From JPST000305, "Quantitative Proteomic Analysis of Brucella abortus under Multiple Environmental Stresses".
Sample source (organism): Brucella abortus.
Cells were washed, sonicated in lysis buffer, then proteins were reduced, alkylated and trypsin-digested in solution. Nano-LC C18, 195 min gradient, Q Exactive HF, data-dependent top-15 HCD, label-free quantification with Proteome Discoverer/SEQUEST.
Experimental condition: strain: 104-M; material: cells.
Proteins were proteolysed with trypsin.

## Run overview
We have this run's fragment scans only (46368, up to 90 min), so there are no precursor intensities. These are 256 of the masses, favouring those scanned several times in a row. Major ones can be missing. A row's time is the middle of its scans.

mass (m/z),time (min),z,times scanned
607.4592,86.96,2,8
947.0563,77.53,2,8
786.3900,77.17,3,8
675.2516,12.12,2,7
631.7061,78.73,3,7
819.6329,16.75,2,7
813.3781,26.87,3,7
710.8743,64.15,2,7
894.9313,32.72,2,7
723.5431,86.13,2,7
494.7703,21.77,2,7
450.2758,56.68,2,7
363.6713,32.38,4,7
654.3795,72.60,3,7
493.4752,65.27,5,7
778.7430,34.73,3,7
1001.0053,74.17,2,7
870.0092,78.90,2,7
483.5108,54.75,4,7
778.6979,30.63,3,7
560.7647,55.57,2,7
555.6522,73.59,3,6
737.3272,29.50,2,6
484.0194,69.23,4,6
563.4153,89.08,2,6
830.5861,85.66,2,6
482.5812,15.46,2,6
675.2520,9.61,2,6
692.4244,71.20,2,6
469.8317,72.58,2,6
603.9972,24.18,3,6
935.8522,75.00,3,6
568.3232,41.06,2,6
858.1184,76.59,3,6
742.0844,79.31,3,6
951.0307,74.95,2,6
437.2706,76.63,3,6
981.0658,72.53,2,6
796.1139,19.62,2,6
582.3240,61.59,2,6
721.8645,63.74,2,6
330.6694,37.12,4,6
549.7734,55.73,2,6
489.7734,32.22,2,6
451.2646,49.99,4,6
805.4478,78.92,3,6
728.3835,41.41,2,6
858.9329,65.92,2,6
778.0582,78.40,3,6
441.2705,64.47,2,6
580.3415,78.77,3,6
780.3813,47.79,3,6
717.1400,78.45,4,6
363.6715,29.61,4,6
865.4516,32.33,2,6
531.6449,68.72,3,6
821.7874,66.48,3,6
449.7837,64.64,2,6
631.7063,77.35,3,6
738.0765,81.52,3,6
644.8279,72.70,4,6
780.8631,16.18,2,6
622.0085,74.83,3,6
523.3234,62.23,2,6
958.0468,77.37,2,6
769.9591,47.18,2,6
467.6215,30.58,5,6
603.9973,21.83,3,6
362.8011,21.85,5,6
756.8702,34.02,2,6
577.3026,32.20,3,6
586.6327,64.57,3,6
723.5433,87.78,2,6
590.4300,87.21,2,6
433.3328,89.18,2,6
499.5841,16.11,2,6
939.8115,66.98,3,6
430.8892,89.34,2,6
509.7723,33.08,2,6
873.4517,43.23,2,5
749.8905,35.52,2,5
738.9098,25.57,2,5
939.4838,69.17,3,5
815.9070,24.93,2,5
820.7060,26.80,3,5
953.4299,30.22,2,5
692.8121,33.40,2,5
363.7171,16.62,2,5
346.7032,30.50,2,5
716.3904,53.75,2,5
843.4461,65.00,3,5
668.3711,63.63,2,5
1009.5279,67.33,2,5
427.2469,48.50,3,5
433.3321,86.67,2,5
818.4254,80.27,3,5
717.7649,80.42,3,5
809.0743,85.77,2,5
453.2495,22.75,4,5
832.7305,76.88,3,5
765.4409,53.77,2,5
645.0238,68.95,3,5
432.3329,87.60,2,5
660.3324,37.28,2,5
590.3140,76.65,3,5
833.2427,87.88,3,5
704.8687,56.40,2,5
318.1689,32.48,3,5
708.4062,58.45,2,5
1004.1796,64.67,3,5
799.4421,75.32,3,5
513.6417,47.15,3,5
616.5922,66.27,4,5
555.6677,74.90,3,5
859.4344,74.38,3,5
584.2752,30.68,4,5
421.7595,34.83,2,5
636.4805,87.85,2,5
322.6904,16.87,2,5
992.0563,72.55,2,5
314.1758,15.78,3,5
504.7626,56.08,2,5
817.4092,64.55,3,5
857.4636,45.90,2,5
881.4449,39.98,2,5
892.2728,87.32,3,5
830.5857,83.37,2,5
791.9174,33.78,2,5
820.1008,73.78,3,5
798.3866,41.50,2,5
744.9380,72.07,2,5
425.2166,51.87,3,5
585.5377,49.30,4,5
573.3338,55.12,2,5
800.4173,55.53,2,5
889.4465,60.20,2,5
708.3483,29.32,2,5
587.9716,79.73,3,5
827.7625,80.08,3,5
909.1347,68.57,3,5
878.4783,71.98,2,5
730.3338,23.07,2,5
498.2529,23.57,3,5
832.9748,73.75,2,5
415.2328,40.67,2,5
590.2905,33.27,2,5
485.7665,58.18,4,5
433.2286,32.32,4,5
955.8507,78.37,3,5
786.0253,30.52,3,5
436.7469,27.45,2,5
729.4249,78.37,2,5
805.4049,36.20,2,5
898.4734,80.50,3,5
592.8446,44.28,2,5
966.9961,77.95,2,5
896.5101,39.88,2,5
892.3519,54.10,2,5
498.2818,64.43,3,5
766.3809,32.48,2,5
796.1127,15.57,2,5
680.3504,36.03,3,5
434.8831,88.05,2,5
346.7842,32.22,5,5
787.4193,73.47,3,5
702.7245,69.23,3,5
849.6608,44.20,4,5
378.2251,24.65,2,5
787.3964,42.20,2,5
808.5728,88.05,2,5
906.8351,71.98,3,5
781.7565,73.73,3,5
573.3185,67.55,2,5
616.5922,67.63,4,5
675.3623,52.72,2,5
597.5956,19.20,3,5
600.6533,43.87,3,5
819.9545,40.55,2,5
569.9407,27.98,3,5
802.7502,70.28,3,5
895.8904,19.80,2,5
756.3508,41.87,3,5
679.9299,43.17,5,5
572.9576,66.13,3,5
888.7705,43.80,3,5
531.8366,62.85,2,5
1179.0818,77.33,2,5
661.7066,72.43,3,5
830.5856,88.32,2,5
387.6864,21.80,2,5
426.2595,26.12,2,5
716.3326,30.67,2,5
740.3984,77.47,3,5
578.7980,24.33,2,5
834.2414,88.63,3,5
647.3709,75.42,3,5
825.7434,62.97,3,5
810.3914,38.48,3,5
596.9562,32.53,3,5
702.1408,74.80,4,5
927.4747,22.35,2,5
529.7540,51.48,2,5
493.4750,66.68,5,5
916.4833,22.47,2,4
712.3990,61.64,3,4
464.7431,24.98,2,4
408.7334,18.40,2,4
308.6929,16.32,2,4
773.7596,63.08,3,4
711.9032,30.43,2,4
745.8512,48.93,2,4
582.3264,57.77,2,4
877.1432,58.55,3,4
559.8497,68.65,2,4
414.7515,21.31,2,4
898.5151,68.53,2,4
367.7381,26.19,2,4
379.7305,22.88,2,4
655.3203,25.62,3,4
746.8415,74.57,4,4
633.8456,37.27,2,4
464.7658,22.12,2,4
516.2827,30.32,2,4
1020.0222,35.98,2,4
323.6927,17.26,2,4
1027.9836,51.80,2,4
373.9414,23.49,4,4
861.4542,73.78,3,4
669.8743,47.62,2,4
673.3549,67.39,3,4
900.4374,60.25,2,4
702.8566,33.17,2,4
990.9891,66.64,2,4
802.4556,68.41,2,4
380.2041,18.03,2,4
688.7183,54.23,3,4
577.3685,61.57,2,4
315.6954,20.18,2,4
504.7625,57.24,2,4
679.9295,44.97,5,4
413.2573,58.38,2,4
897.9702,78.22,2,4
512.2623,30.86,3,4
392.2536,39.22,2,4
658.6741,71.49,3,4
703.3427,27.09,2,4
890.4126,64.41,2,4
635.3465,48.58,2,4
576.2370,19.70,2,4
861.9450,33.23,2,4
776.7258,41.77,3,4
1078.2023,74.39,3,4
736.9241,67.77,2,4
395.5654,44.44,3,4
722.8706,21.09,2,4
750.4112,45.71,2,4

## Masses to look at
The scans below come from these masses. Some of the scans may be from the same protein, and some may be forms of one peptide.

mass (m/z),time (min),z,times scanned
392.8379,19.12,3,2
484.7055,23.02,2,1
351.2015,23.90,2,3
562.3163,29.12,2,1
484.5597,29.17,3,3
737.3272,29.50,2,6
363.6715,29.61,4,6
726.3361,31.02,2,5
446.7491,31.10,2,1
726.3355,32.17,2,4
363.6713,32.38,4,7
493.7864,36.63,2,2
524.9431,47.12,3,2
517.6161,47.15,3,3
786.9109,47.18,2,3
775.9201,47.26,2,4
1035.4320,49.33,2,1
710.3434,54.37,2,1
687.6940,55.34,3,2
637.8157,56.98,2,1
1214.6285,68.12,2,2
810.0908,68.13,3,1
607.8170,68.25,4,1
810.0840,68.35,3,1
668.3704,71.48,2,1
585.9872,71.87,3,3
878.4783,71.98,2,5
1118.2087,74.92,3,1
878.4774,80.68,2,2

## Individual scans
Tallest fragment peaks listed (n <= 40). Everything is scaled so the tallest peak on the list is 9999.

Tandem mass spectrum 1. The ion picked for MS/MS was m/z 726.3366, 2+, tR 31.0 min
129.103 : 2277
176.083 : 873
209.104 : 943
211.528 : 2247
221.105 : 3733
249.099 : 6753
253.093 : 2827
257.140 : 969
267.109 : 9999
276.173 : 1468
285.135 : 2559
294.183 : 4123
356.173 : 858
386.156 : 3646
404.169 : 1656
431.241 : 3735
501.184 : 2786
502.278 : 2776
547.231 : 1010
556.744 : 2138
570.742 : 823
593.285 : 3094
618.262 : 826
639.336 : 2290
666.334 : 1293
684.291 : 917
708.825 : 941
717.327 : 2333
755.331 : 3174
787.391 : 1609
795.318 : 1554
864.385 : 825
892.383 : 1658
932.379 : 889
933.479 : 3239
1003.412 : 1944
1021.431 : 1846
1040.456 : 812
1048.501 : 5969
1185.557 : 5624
Matches: {"EHHDFFHAHFK": "99%"}
Assigned peaks: 129.103 -> y1-H2O | 209.104 -> HA internal | 249.099 -> b2-H2O | 253.093 -> HD internal | 257.140 -> FH-CO internal | 267.109 -> b2 | 276.173 -> y2-H2O | 285.135 -> FH internal | 294.183 -> y2 | 356.173 -> FHA internal | 386.156 -> b3-H2O | 404.169 -> b3 | 431.241 -> y3 | 501.184 -> b4-H2O | 502.278 -> y4 | 547.231 -> HDFF internal | 570.742 -> b9-H2O^2 | 593.285 -> y9^2 | 639.336 -> y5 | 717.327 -> prec-H2O^2 | 795.318 -> b6-H2O | 932.379 -> b7-H2O | 933.479 -> y7 | 1003.412 -> b8-H2O | 1021.431 -> b8 | 1048.501 -> y8 | 1185.557 -> y9

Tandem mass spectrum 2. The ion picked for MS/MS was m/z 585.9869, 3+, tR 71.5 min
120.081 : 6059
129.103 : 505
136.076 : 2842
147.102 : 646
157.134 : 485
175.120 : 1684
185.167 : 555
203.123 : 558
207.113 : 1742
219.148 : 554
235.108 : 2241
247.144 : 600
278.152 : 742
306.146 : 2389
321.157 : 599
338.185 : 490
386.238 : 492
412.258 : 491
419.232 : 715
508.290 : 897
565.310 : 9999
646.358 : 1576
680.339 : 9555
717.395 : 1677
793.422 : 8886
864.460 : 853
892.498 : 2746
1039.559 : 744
Matches: {"YAAIVGAAFVIDGGIYR": "99%"}
Assigned peaks: 120.081 -> imm. F | 136.076 -> imm. Y | 175.120 -> y1 | 207.113 -> a2 | 219.148 -> FV-CO internal | 235.108 -> b2 | 247.144 -> FV internal | 278.152 -> a3 | 306.146 -> b3 | 321.157 -> y2-NH3 | 338.185 -> y2 | 419.232 -> b4 | 508.290 -> y4 | 565.310 -> y5 | 646.358 -> b7 | 680.339 -> y6 | 717.395 -> b8 | 793.422 -> y7 | 864.460 -> b9 | 892.498 -> y8 | 1039.559 -> y9

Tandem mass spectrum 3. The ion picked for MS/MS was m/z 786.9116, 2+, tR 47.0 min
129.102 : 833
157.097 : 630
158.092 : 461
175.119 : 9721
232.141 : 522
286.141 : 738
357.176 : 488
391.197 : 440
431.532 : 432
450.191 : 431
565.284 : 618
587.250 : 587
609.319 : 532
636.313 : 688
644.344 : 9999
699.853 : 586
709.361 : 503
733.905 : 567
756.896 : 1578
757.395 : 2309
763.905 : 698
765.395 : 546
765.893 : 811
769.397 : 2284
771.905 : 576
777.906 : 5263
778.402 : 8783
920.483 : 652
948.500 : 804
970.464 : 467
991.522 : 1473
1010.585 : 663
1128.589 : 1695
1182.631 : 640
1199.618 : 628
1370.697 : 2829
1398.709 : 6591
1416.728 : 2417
Matches: no confident match

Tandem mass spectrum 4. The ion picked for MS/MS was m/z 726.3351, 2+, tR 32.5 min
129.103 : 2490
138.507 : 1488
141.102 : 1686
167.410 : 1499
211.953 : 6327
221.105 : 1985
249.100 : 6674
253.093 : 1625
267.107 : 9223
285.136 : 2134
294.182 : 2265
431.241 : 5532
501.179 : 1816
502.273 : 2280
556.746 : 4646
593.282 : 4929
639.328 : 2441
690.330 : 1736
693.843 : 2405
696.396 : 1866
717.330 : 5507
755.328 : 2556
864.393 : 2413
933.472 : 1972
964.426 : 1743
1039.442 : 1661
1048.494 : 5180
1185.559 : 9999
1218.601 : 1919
The same precursor as scan 1. The peaks in common include scan 1's y2, y3, y4, y5, y7, y8, y9 and y9^2.
Matches: {"EHHDFFHAHFK": "99%"}
Assigned peaks: 129.103 -> y1-H2O | 249.100 -> b2-H2O | 253.093 -> HD internal | 267.107 -> b2 | 285.136 -> FH internal | 294.182 -> y2 | 431.241 -> y3 | 501.179 -> b4-H2O | 502.273 -> y4 | 593.282 -> y9^2 | 639.328 -> y5 | 717.330 -> prec-H2O^2 | 933.472 -> y7 | 1048.494 -> y8 | 1185.559 -> y9

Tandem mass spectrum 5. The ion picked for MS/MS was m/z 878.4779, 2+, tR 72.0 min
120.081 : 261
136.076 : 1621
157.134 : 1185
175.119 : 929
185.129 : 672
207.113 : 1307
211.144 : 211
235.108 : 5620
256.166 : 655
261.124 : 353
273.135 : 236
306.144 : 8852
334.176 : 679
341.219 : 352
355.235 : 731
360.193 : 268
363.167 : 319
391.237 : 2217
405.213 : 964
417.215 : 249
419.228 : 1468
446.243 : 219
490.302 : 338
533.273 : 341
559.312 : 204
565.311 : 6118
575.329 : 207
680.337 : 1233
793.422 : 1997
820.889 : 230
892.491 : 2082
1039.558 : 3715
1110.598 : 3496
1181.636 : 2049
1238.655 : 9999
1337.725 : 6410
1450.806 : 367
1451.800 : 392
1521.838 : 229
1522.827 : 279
The same neutral mass as scan 2, at another charge and at about the same time. Recurring here: that scan's b3, b4, y1, y5, y6, y7, y8 and y9.
Matches: {"YAAIVGAAFVIDGGIYR": "99%"}
Assigned peaks: 120.081 -> imm. F | 136.076 -> imm. Y | 157.134 -> AI-CO internal | 175.119 -> y1 | 185.129 -> AI internal | 207.113 -> a2 | 235.108 -> b2 | 256.166 -> AAI internal | 306.144 -> b3 | 334.176 -> GIY internal | 341.219 -> AIVG internal | 355.235 -> AAIV internal | 391.237 -> a4 | 419.228 -> b4 | 565.311 -> y5 | 680.337 -> y6 | 793.422 -> y7 | 892.491 -> y8 | 1039.558 -> y9 | 1110.598 -> y10 | 1181.636 -> y11 | 1238.655 -> y12 | 1337.725 -> y13 | 1450.806 -> y14 | 1451.800 -> y14 M+1 | 1521.838 -> y15

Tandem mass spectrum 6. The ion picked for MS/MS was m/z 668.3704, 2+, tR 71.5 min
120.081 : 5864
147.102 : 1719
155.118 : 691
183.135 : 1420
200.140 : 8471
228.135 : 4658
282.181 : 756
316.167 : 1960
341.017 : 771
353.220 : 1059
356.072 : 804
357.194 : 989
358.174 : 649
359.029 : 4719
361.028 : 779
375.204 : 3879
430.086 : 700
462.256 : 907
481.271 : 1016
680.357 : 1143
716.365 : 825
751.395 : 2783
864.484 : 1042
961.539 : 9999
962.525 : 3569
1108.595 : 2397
Matches: {"NLFPLAAFSEVK": "99%"}
Assigned peaks: 120.081 -> imm. F | 200.140 -> a2 | 228.135 -> b2 | 282.181 -> PLA internal | 353.220 -> PLAA internal | 357.194 -> b3-H2O | 358.174 -> b3-NH3 | 375.204 -> b3 | 462.256 -> y4 | 481.271 -> y9^2 | 680.357 -> y6 | 751.395 -> y7 | 864.484 -> y8 | 961.539 -> y9 | 1108.595 -> y10

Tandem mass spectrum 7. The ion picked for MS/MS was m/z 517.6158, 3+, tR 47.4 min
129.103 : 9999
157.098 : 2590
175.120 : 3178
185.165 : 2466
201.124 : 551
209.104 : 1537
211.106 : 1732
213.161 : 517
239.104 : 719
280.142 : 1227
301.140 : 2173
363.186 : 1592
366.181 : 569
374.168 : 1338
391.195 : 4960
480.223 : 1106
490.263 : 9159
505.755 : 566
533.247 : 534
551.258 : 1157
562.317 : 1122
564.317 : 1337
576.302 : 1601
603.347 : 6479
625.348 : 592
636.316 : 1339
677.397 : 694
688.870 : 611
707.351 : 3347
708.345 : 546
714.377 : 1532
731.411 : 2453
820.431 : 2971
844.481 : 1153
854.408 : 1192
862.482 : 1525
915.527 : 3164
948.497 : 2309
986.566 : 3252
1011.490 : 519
Matches: {"GVEAAHAALQIVSER": "99%"}
Assigned peaks: 129.103 -> a2 | 157.098 -> b2 | 175.120 -> y1 | 185.165 -> IV-CO internal | 209.104 -> AH internal | 213.161 -> IV internal | 280.142 -> AAH internal | 374.168 -> y3-NH3 | 391.195 -> y3 | 490.263 -> y4 | 562.317 -> y10^2 | 603.347 -> y5 | 636.316 -> b7 | 688.870 -> b14^2 | 707.351 -> b8 | 714.377 -> y6-NH3 | 731.411 -> y6 | 820.431 -> b9 | 844.481 -> y7 | 915.527 -> y8 | 948.497 -> b10 | 986.566 -> y9
Looks chimeric with: VVDHLLANINVTDK/3 at m/z 517.62, with 363.186 -> y3 | 564.317 -> b5 | 576.302 -> y5 | 677.397 -> b6 | 862.482 -> b8

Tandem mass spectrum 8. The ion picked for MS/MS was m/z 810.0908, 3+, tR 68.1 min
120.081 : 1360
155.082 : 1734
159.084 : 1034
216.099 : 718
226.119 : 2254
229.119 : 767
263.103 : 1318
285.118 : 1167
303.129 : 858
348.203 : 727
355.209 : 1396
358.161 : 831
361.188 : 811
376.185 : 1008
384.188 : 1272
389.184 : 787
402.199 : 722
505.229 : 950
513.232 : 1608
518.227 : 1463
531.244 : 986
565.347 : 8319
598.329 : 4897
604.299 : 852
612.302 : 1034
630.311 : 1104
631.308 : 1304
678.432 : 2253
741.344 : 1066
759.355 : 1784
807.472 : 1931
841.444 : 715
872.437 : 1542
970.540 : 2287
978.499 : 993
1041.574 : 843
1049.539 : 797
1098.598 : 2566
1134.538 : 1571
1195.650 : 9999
Matches: {"TGGSVEVEIFDVPGAYEIPLHAK": "99%"}
Assigned peaks: 120.081 -> imm. F | 155.082 -> PG internal | 216.099 -> b3 | 226.119 -> PGA internal | 229.119 -> VE internal | 263.103 -> FD internal | 285.118 -> b4-H2O | 303.129 -> b4 | 348.203 -> PLH internal | 355.209 -> y3 | 358.161 -> EVE internal | 376.185 -> IFD internal | 384.188 -> b5-H2O | 389.184 -> PGAY internal | 402.199 -> b5 | 505.229 -> EIFD internal | 513.232 -> b6-H2O | 518.227 -> PGAYE internal | 531.244 -> b6 | 565.347 -> y5 | 598.329 -> y11^2 | 612.302 -> b7-H2O | 630.311 -> b7 | 631.308 -> PGAYEI internal | 678.432 -> y6 | 741.344 -> b8-H2O | 759.355 -> b8 | 807.472 -> y7 | 872.437 -> b9 | 970.540 -> y8 | 1041.574 -> y9 | 1098.598 -> y10 | 1134.538 -> b11 | 1195.650 -> y11

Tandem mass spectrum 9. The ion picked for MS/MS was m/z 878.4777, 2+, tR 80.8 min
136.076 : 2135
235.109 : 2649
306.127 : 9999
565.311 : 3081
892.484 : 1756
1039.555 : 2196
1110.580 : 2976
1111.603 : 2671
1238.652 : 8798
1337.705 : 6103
The same precursor as scan 5, but 9 min later. Recurring here: scan 5's b2, y5, y8, y9, y10, y12 and y13.
Matches: {"YAAIVGAAFVIDGGIYR": "90%"}
Assigned peaks: 136.076 -> imm. Y | 235.109 -> b2 | 565.311 -> y5 | 892.484 -> y8 | 1039.555 -> y9 | 1110.580 -> y10 | 1238.652 -> y12 | 1337.705 -> y13

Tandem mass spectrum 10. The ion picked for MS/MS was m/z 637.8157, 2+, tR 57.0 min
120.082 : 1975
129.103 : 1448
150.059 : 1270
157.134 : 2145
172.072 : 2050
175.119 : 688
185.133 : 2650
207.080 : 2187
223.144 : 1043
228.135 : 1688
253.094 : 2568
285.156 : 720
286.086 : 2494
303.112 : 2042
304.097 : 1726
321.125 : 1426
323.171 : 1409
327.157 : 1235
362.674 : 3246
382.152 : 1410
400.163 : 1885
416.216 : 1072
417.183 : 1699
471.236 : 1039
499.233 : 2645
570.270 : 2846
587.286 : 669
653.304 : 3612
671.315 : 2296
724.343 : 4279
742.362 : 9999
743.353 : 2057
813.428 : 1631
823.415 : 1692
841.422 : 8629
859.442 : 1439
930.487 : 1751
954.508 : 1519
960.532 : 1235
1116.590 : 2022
Matches: {"HDFVATAVINGM": "99%"}
Assigned peaks: 120.082 -> imm. F | 150.059 -> y1 | 172.072 -> NG internal | 207.080 -> y2 | 228.135 -> IN internal | 253.094 -> b2 | 285.156 -> ING internal | 303.112 -> y3-H2O | 304.097 -> y3-NH3 | 321.125 -> y3 | 327.157 -> b6-H2O^2 | 362.674 -> b7-H2O^2 | 382.152 -> b3-H2O | 400.163 -> b3 | 417.183 -> y4-NH3 | 471.236 -> a4 | 499.233 -> b4 | 570.270 -> b5 | 587.286 -> y6-NH3 | 653.304 -> b6-H2O | 671.315 -> b6 | 724.343 -> b7-H2O | 742.362 -> b7 | 813.428 -> a8 | 823.415 -> b8-H2O | 841.422 -> b8 | 954.508 -> b9

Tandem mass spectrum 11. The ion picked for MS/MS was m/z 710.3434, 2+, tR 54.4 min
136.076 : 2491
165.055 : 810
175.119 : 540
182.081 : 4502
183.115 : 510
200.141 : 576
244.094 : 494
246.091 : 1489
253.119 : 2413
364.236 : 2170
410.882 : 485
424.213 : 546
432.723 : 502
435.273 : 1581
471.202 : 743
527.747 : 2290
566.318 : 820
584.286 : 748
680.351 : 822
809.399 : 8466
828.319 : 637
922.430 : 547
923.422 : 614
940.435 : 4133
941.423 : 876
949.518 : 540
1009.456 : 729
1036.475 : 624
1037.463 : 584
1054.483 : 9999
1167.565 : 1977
Matches: no peptide assigned

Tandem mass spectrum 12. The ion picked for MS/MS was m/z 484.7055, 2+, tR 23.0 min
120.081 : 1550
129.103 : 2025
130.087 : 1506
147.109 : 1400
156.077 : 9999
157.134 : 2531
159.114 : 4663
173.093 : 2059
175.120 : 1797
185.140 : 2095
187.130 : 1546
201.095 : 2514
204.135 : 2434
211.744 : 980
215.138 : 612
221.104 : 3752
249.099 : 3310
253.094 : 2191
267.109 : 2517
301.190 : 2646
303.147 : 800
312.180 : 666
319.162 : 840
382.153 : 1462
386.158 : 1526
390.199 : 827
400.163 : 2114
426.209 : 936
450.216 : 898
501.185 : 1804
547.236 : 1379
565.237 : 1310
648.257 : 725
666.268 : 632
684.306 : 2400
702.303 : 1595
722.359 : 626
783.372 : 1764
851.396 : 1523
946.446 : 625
Compared with scan 4, this peptide measures about 483.26 Da lighter. Shared peaks include scan 4's b2. Moved by the same mass: scan 4's y7 to 450.216 (y3 here), y8 to 565.237 (y4 here), y9 to 702.303 (y5 here).
Matches: {"EHHDFFH": "99%"}
Assigned peaks: 120.081 -> imm. F | 156.077 -> y1 | 249.099 -> b2-H2O | 267.109 -> b2 | 303.147 -> y2 | 386.158 -> b3-H2O | 400.163 -> HDF internal | 450.216 -> y3 | 501.185 -> b4-H2O | 547.236 -> y4-H2O | 565.237 -> y4 | 648.257 -> b5-H2O | 666.268 -> b5 | 702.303 -> y5

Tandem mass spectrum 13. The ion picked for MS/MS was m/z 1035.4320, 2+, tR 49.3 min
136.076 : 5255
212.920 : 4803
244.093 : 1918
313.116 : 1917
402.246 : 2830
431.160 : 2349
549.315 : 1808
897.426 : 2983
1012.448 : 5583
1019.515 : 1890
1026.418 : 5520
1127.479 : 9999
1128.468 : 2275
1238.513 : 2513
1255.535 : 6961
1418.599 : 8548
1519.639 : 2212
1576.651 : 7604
Matches: {"QDSYGTYQDDTSC[Carbamidomethyl]FGLGR": "99%"}
Assigned peaks: 136.076 -> imm. Y | 244.093 -> b2 | 313.116 -> b3-H2O | 402.246 -> y4 | 549.315 -> y5 | 897.426 -> y8 | 1012.448 -> y9 | 1026.418 -> prec-H2O^2 | 1127.479 -> y10 | 1238.513 -> y11-NH3 | 1255.535 -> y11 | 1418.599 -> y12 | 1519.639 -> y13 | 1576.651 -> y14

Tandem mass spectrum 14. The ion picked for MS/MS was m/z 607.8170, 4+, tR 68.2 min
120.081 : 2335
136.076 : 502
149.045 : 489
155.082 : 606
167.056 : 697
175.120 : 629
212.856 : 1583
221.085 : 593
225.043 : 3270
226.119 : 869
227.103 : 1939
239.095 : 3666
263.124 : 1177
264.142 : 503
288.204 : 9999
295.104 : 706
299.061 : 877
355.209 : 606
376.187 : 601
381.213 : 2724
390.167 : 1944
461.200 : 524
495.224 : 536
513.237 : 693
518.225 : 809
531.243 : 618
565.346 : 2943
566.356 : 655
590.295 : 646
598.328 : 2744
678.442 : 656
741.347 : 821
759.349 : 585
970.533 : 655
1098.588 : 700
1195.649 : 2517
Same neutral mass as scan 8, at another charge and at about the same time. Recurring here: that scan's b8, y3, y5, y6, y8, y10, y11 and y11^2.
Matches: {"TGGSVEVEIFDVPGAYEIPLHAK": "90%"}
Assigned peaks: 120.081 -> imm. F | 136.076 -> imm. Y | 226.119 -> PGA internal | 355.209 -> y3 | 376.187 -> IFD internal | 513.237 -> b6-H2O | 518.225 -> PGAYE internal | 531.243 -> b6 | 565.346 -> y5 | 598.328 -> y11^2 | 678.442 -> y6 | 741.347 -> b8-H2O | 759.349 -> b8 | 970.533 -> y8 | 1098.588 -> y10 | 1195.649 -> y11

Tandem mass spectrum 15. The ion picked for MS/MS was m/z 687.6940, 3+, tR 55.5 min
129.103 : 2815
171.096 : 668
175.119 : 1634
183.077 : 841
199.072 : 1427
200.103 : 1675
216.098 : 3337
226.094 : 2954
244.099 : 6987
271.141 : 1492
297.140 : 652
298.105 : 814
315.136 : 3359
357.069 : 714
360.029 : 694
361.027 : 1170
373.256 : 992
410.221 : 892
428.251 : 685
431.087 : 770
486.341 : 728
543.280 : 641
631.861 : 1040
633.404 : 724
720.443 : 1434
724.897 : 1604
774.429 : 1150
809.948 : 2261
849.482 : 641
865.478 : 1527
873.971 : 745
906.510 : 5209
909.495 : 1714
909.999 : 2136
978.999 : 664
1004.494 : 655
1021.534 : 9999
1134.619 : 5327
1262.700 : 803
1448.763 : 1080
Matches: unknown

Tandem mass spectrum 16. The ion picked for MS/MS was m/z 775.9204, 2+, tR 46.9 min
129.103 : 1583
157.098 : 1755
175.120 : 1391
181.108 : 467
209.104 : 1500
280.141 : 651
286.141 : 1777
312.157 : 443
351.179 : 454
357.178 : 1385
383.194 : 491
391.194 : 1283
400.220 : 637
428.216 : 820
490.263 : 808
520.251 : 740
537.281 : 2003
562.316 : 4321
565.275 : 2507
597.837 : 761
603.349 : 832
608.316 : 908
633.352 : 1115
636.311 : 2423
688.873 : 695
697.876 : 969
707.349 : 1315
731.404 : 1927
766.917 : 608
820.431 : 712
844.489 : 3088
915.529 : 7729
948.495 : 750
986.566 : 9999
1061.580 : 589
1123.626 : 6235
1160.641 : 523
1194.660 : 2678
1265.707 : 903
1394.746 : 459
The same neutral mass as scan 7, in a different charge state and at about the same time. Shared peaks include that scan's y3, y4, y5, y6, y7, y8, y9 and y10^2.
Matches: {"GVEAAHAALQIVSER": "99%"}
Assigned peaks: 129.103 -> a2 | 157.098 -> b2 | 175.120 -> y1 | 181.108 -> AH-CO internal | 209.104 -> AH internal | 280.141 -> AAH internal | 286.141 -> b3 | 351.179 -> AAHA internal | 357.178 -> b4 | 391.194 -> y3 | 400.220 -> a5 | 428.216 -> b5 | 490.263 -> y4 | 537.281 -> a6 | 562.316 -> y10^2 | 565.275 -> b6 | 597.837 -> y11^2 | 603.349 -> y5 | 608.316 -> a7 | 633.352 -> y12^2 | 636.311 -> b7 | 697.876 -> y13^2 | 707.349 -> b8 | 731.404 -> y6 | 766.917 -> prec-H2O^2 | 820.431 -> b9 | 844.489 -> y7 | 915.529 -> y8 | 948.495 -> b10 | 986.566 -> y9 | 1061.580 -> b11 | 1123.626 -> y10 | 1160.641 -> b12 | 1194.660 -> y11 | 1265.707 -> y12 | 1394.746 -> y13

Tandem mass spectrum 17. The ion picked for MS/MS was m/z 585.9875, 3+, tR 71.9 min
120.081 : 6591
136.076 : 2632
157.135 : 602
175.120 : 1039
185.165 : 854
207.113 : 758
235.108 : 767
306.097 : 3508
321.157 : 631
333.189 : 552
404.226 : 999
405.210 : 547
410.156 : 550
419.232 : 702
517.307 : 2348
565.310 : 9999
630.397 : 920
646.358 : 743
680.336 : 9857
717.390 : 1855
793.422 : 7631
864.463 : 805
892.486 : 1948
The same neutral mass as scan 9, at another charge, but 9 min earlier. The peaks in common include scan 9's b2, y5 and y8.
Matches: {"YAAIVGAAFVIDGGIYR": "99%"}
Assigned peaks: 120.081 -> imm. F | 136.076 -> imm. Y | 175.120 -> y1 | 207.113 -> a2 | 235.108 -> b2 | 321.157 -> y2-NH3 | 419.232 -> b4 | 565.310 -> y5 | 646.358 -> b7 | 680.336 -> y6 | 717.390 -> b8 | 793.422 -> y7 | 864.463 -> b9 | 892.486 -> y8
Looks chimeric with: GGDAETLEADAVLIATGR/3 at m/z 586.97, with 333.189 -> y3 | 404.226 -> y4 | 517.307 -> y5 | 630.397 -> y6

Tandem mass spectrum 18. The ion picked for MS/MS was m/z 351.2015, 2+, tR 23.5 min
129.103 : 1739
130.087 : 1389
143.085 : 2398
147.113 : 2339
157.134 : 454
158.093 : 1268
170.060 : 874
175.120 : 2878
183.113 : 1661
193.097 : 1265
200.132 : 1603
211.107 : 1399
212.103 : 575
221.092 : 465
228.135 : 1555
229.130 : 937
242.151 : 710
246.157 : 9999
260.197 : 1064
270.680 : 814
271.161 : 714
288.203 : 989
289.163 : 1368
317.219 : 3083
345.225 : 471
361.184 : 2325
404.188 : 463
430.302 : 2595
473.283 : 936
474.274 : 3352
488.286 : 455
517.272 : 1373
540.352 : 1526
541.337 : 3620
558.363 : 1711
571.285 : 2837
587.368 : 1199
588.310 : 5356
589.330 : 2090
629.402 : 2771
Matches: {"AGLVDAR": "60%", "LAEAAAR": "15%"}
Assigned peaks, taking the likeliest candidate: 158.093 -> y1-NH3 | 175.120 -> y1 | 229.130 -> y2-NH3 | 242.151 -> b3 | 246.157 -> y2 | 361.184 -> y3
Looks chimeric with: AAQLGLK/2 at m/z 350.72, with 147.113 -> y1 | 260.197 -> y2 | 317.219 -> y3 | 430.302 -> y4 | 558.363 -> y5 | 629.402 -> y6

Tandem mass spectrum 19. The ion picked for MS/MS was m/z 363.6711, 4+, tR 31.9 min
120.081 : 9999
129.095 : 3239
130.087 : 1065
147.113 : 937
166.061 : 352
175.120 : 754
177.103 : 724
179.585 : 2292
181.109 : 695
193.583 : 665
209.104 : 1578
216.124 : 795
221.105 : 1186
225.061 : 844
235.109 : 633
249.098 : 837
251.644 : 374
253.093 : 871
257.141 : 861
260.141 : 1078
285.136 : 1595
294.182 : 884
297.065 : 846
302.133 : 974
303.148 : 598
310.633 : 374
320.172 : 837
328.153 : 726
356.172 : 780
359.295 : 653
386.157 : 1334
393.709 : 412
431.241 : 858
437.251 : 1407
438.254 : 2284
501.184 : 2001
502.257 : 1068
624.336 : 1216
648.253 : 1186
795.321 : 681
Matches: {"EHHDFFHAHFK": "99%"}
Assigned peaks: 120.081 -> imm. F | 130.087 -> y1-NH3 | 147.113 -> y1 | 181.109 -> HA-CO internal | 193.583 -> b3-H2O^2 | 209.104 -> HA internal | 216.124 -> y3^2 | 249.098 -> b2-H2O | 251.644 -> y4^2 | 253.093 -> HD internal | 257.141 -> FH-CO internal | 285.136 -> FH internal | 294.182 -> y2 | 320.172 -> y5^2 | 356.172 -> FHA internal | 386.157 -> b3-H2O | 393.709 -> y6^2 | 431.241 -> y3 | 501.184 -> b4-H2O | 648.253 -> b5-H2O | 795.321 -> b6-H2O

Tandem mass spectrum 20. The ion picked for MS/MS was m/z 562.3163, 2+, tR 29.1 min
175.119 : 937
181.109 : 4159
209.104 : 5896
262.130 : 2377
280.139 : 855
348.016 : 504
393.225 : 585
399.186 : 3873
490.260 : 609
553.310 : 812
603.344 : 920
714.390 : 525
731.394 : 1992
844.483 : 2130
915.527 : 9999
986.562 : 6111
Relative to scan 7, this peptide measures about 427.21 Da lighter. Shared peaks include that scan's y1, y4, y5, y6, y7, y8 and y9. Shifted by that mass: scan 7's b7 to 209.104 (b2 here), b8 to 280.139 (b3 here), b9 to 393.225 (b4 here).
Matches: {"HAALQIVSER": "99%"}
Assigned peaks: 175.119 -> y1 | 181.109 -> a2 | 209.104 -> b2 | 262.130 -> b3-H2O | 280.139 -> b3 | 393.225 -> b4 | 490.260 -> y4 | 553.310 -> prec-H2O^2 | 603.344 -> y5 | 714.390 -> y6-NH3 | 731.394 -> y6 | 844.483 -> y7 | 915.527 -> y8 | 986.562 -> y9

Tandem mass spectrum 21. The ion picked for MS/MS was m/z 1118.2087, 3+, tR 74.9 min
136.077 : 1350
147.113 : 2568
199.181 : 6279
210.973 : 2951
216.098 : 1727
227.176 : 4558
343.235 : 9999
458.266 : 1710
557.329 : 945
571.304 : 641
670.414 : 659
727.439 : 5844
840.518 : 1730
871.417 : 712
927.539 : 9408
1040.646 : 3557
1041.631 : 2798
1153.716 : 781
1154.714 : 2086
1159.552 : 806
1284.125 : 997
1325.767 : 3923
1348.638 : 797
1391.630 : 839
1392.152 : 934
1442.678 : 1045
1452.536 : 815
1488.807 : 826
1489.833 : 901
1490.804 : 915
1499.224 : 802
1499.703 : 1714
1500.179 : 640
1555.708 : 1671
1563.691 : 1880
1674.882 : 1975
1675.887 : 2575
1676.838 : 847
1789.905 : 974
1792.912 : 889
Matches: unknown

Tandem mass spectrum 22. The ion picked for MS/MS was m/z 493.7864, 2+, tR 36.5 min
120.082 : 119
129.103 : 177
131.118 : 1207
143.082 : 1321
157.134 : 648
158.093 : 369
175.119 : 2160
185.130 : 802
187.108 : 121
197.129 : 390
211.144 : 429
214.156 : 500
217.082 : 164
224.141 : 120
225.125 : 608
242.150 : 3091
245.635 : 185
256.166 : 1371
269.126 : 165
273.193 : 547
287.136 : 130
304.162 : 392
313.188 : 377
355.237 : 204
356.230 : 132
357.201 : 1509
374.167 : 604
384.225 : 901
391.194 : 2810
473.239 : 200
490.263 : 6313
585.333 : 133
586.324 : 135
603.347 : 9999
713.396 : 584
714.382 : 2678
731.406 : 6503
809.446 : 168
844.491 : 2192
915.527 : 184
Relative to scan 20, this peptide measures about 137.06 Da lighter. The peaks in common include scan 20's y1, y4, y5, y6, y7 and y8. Shifted by that mass: that scan's b3 to 143.082 (b2 here), b4 to 256.166 (b3 here).
Matches: {"AALQIVSER": "99%"}
Assigned peaks: 143.082 -> b2 | 157.134 -> AL-CO internal | 158.093 -> y1-NH3 | 175.119 -> y1 | 185.130 -> AL internal | 187.108 -> VS internal | 214.156 -> LQ-CO internal | 217.082 -> SE internal | 242.150 -> LQ internal | 245.635 -> y4^2 | 256.166 -> b3 | 287.136 -> y2-NH3 | 304.162 -> y2 | 313.188 -> ALQ internal | 355.237 -> LQI internal | 356.230 -> a4 | 357.201 -> y6-H2O^2 | 374.167 -> y3-NH3 | 384.225 -> b4 | 391.194 -> y3 | 473.239 -> y4-NH3 | 490.263 -> y4 | 585.333 -> y5-H2O | 586.324 -> y5-NH3 | 603.347 -> y5 | 713.396 -> y6-H2O | 714.382 -> y6-NH3 | 731.406 -> y6 | 844.491 -> y7 | 915.527 -> y8

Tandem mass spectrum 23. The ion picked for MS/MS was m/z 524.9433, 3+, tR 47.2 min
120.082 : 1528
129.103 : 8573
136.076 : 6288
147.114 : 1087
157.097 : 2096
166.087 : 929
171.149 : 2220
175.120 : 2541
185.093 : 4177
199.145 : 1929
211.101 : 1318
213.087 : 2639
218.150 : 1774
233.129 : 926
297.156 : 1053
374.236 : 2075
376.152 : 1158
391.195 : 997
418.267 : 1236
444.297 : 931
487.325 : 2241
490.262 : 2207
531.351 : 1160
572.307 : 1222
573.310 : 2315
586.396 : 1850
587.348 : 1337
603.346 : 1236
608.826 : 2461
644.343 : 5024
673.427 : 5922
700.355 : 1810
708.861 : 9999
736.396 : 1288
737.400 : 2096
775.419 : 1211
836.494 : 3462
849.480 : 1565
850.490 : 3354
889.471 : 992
Matches: unknown

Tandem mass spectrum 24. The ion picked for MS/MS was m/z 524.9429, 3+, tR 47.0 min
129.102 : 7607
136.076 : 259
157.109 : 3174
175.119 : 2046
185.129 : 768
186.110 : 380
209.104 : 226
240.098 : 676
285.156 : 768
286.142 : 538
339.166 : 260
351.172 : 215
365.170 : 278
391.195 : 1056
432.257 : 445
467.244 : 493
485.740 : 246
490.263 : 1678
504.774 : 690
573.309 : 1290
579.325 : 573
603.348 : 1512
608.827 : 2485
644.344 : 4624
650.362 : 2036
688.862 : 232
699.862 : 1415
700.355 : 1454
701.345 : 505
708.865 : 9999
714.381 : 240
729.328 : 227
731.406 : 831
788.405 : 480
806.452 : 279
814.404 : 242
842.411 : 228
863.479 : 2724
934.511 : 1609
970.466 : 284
Matches: no confident match

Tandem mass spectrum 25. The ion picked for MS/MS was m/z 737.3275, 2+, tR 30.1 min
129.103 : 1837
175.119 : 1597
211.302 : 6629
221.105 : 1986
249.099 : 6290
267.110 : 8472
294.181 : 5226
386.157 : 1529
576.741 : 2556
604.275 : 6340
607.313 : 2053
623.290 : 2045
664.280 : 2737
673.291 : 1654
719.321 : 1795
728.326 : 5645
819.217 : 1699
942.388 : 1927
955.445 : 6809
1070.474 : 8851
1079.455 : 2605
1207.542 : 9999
Matches: {"EHHDFFHAHFK and a sodium ion in place of a proton (+21.982 Da), position not fixed by the fragments": "40%"}
Assigned peaks: 129.103 -> y1-H2O | 249.099 -> b2-H2O | 267.110 -> b2 | 294.181 -> y2 | 386.157 -> b3-H2O | 604.275 -> y9^2 | 728.326 -> prec-H2O^2 | 1070.474 -> y8 | 1207.542 -> y9

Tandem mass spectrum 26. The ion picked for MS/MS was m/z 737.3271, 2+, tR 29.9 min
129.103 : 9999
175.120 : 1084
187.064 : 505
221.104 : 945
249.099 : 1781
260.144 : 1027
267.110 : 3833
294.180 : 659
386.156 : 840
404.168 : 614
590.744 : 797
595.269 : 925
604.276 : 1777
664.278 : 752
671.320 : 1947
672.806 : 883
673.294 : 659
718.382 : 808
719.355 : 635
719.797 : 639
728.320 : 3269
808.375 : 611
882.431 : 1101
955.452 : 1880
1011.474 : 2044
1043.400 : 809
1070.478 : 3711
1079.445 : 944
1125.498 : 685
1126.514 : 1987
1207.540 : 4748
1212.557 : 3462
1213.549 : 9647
Matches: not identified

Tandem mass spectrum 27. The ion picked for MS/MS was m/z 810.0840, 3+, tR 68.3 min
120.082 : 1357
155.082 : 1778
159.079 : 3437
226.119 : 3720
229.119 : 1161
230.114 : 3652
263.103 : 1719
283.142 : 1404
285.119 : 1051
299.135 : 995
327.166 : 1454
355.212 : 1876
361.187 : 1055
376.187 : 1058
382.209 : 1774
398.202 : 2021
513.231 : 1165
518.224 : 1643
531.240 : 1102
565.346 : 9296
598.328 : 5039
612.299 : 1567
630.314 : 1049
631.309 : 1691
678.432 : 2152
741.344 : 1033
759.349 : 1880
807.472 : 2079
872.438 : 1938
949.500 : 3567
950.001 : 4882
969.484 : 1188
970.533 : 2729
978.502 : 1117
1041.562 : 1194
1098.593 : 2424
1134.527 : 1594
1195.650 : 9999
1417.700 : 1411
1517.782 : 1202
The same neutral mass as scan 14, at another charge and at about the same time. The peaks in common include that scan's b8, y3, y5, y6, y8, y10, y11 and y11^2.
Matches: {"TGGSVEVEIFDVPGAYEIPLHAK": "99%"}
Assigned peaks: 120.082 -> imm. F | 155.082 -> PG internal | 159.079 -> b2 | 226.119 -> PGA internal | 229.119 -> VE internal | 263.103 -> FD internal | 285.119 -> b4-H2O | 355.212 -> y3 | 376.187 -> IFD internal | 513.231 -> b6-H2O | 518.224 -> PGAYE internal | 531.240 -> b6 | 565.346 -> y5 | 598.328 -> y11^2 | 612.299 -> b7-H2O | 630.314 -> b7 | 631.309 -> PGAYEI internal | 678.432 -> y6 | 741.344 -> b8-H2O | 759.349 -> b8 | 807.472 -> y7 | 872.438 -> b9 | 949.500 -> y17^2 | 950.001 -> y17^2 M+1 | 970.533 -> y8 | 1041.562 -> y9 | 1098.593 -> y10 | 1134.527 -> b11 | 1195.650 -> y11

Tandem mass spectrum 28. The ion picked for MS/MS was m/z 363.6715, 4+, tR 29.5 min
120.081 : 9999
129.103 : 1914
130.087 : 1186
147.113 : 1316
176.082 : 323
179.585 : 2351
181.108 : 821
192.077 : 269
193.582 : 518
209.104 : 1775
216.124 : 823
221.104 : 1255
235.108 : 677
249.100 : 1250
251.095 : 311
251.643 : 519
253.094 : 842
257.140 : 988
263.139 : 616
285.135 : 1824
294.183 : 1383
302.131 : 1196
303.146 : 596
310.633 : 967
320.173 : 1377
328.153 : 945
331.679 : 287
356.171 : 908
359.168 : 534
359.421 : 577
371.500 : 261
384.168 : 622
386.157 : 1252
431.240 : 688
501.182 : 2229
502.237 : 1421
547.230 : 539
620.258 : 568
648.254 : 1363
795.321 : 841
Same precursor as scan 19, but 2 min earlier. Recurring here: scan 19's y1, y2, y3, y3^2, y4^2 and y5^2.
Matches: {"EHHDFFHAHFK": "99%"}
Assigned peaks: 120.081 -> imm. F | 129.103 -> y1-H2O | 130.087 -> y1-NH3 | 147.113 -> y1 | 181.108 -> HA-CO internal | 193.582 -> b3-H2O^2 | 209.104 -> HA internal | 216.124 -> y3^2 | 249.100 -> b2-H2O | 251.095 -> b4-H2O^2 | 251.643 -> y4^2 | 253.094 -> HD internal | 257.140 -> FH-CO internal | 285.135 -> FH internal | 294.183 -> y2 | 320.173 -> y5^2 | 356.171 -> FHA internal | 359.168 -> prec-H2O^4 | 359.421 -> prec-H2O^4 M+1 | 386.157 -> b3-H2O | 431.240 -> y3 | 501.182 -> b4-H2O | 547.230 -> HDFF internal | 648.254 -> b5-H2O | 795.321 -> b6-H2O

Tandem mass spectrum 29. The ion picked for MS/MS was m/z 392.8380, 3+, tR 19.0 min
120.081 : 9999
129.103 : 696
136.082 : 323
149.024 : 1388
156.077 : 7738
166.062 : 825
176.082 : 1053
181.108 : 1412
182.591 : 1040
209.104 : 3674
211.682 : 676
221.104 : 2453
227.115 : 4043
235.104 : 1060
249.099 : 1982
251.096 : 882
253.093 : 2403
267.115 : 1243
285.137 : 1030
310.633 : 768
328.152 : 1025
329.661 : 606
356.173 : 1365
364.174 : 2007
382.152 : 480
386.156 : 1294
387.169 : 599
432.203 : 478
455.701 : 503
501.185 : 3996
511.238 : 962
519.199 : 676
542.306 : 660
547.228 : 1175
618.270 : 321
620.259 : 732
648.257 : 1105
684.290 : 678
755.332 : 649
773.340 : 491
Relative to scan 12, the neutral mass is about 208.10 Da heavier. Recurring here: scan 12's y1. Shifted by that mass: scan 12's y2 to 511.238 (y4 here), y4 to 773.340 (y6 here).
Matches: {"EHHDFFHAH": "99%"}
Assigned peaks: 120.081 -> imm. F | 156.077 -> y1 | 182.591 -> y3^2 | 209.104 -> y2-H2O | 227.115 -> y2 | 249.099 -> b2-H2O | 251.096 -> b4-H2O^2 | 253.093 -> HD internal | 285.137 -> FH internal | 329.661 -> y5^2 | 356.173 -> FHA internal | 364.174 -> y3 | 386.156 -> b3-H2O | 387.169 -> y6^2 | 432.203 -> FFH internal | 455.701 -> y7^2 | 501.185 -> b4-H2O | 511.238 -> y4 | 519.199 -> b4 | 547.228 -> HDFF internal | 648.257 -> b5-H2O | 755.332 -> y6-H2O | 773.340 -> y6

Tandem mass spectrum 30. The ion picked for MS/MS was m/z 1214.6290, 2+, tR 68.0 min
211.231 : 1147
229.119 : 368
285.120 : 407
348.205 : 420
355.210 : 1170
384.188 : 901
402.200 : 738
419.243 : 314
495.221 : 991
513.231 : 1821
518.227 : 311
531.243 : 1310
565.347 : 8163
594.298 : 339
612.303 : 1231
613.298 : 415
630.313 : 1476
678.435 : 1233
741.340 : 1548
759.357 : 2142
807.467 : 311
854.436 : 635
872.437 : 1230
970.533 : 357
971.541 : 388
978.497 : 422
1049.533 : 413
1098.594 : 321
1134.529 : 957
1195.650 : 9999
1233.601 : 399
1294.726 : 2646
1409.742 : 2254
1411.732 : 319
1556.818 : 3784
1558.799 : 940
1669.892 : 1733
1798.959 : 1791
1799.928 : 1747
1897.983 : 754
The same neutral mass as scan 14, at another charge and at about the same time. Shared peaks include that scan's b6, b8, y3, y5, y6, y8, y10 and y11.
Matches: {"TGGSVEVEIFDVPGAYEIPLHAK": "99%"}
Assigned peaks: 229.119 -> VE internal | 285.120 -> b4-H2O | 348.205 -> PLH internal | 355.210 -> y3 | 384.188 -> b5-H2O | 402.200 -> b5 | 419.243 -> PLHA internal | 513.231 -> b6-H2O | 518.227 -> PGAYE internal | 531.243 -> b6 | 565.347 -> y5 | 612.303 -> b7-H2O | 630.313 -> b7 | 678.435 -> y6 | 741.340 -> b8-H2O | 759.357 -> b8 | 807.467 -> y7 | 854.436 -> b9-H2O | 872.437 -> b9 | 970.533 -> y8 | 971.541 -> y8 M+1 | 1098.594 -> y10 | 1134.529 -> b11 | 1195.650 -> y11 | 1233.601 -> b12 | 1294.726 -> y12 | 1409.742 -> y13 | 1556.818 -> y14 | 1669.892 -> y15 | 1798.959 -> y16 | 1897.983 -> y17

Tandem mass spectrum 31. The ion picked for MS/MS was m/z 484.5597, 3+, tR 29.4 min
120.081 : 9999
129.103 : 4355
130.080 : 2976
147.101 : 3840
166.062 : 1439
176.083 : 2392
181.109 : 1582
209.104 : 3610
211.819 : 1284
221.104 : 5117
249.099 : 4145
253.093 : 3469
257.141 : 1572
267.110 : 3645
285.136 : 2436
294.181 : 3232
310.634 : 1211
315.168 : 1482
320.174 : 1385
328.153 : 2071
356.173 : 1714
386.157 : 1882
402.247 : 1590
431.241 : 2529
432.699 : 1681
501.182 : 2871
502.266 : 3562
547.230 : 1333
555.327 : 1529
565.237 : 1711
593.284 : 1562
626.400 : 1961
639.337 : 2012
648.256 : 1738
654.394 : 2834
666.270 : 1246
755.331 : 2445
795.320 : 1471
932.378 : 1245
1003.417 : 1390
The same neutral mass as scan 28, at another charge and at about the same time. Recurring here: that scan's y2, y3 and y5^2.
Matches: {"EHHDFFHAHFK": "99%"}
Assigned peaks: 120.081 -> imm. F | 129.103 -> y1-H2O | 181.109 -> HA-CO internal | 209.104 -> HA internal | 249.099 -> b2-H2O | 253.093 -> HD internal | 257.141 -> FH-CO internal | 267.110 -> b2 | 285.136 -> FH internal | 294.181 -> y2 | 320.174 -> y5^2 | 356.173 -> FHA internal | 386.157 -> b3-H2O | 431.241 -> y3 | 501.182 -> b4-H2O | 547.230 -> HDFF internal | 593.284 -> y9^2 | 639.337 -> y5 | 648.256 -> b5-H2O | 666.270 -> b5 | 795.320 -> b6-H2O | 932.378 -> b7-H2O | 1003.417 -> b8-H2O

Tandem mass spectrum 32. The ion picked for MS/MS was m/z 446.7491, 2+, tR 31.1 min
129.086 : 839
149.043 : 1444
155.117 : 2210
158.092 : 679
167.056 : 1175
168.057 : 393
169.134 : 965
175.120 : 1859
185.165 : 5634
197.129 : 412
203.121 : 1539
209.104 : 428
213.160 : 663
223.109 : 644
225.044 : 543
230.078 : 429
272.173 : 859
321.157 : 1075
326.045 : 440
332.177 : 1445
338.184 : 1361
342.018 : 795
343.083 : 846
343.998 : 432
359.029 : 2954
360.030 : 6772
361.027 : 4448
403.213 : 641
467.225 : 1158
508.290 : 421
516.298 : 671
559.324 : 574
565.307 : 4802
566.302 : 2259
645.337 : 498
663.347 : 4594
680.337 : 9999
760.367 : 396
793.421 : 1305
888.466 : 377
Relative to scan 2, the neutral mass is about 863.46 Da lighter. Recurring here: that scan's y1, y2, y4, y5, y6 and y7.
Matches: {"VIDGGIYR": "99%"}
Assigned peaks: 158.092 -> y1-NH3 | 175.120 -> y1 | 185.165 -> a2 | 213.160 -> b2 | 230.078 -> DGG internal | 321.157 -> y2-NH3 | 338.184 -> y2 | 508.290 -> y4 | 565.307 -> y5 | 680.337 -> y6 | 793.421 -> y7

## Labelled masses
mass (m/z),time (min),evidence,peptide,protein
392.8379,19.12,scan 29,EHHDFFHAH,ribH2
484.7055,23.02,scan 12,EHHDFFH,ribH2
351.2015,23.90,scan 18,AGLVDAR (uncertain),-
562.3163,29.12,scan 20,HAALQIVSER,ribH2
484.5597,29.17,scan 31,EHHDFFHAHFK,ribH2
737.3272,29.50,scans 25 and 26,"EHHDFFHAHFK, carrying a sodium ion in place of a proton (+21.982 Da) at an undetermined site (only a guess)","ribH2, if the peptide is right"
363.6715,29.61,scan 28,EHHDFFHAHFK,ribH2
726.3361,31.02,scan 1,EHHDFFHAHFK,ribH2
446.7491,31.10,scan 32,VIDGGIYR,ribH2
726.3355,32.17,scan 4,EHHDFFHAHFK,ribH2
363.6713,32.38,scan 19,EHHDFFHAHFK,ribH2
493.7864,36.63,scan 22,AALQIVSER,ribH2
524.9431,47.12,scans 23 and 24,unassigned,-
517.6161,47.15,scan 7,GVEAAHAALQIVSER,ribH2
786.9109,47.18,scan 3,unassigned,-
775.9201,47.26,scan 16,GVEAAHAALQIVSER,ribH2
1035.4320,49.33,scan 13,QDSYGTYQDDTSC[Carbamidomethyl]FGLGR,Uncharacterized protein (Q57B33)
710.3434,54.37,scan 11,unassigned,-
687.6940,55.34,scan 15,unassigned,-
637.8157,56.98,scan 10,HDFVATAVINGM,ribH2
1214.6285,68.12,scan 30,TGGSVEVEIFDVPGAYEIPLHAK,ribH2
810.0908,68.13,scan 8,TGGSVEVEIFDVPGAYEIPLHAK,ribH2
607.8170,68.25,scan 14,TGGSVEVEIFDVPGAYEIPLHAK,ribH2
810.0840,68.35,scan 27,TGGSVEVEIFDVPGAYEIPLHAK,ribH2
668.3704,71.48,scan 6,NLFPLAAFSEVK,Uncharacterized protein (Q57B33)
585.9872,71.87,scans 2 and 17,YAAIVGAAFVIDGGIYR,ribH2
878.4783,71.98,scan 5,YAAIVGAAFVIDGGIYR,ribH2
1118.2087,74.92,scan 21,unassigned,-
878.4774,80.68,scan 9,YAAIVGAAFVIDGGIYR,ribH2

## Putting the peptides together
- Scans 1, 2, 4, 5, 7, 8, 9, 10, 12, 14, 16, 17, 19, 20, 22, 27, 28, 29, 30, 31 and 32: 10 peptides of 6,7-dimethyl-8-ribityllumazine synthase 2 (ribH2, P61711). These scans cover residues 40-62, 70-98, 124-134 and 137-151 of its 158 residues. Scan 25 may belong here too.
- Scans 6 and 13: 2 peptides of Uncharacterized protein (BruAb1_1837, Q57B33). These scans cover residues 16-27 and 98-115 of its 224 residues.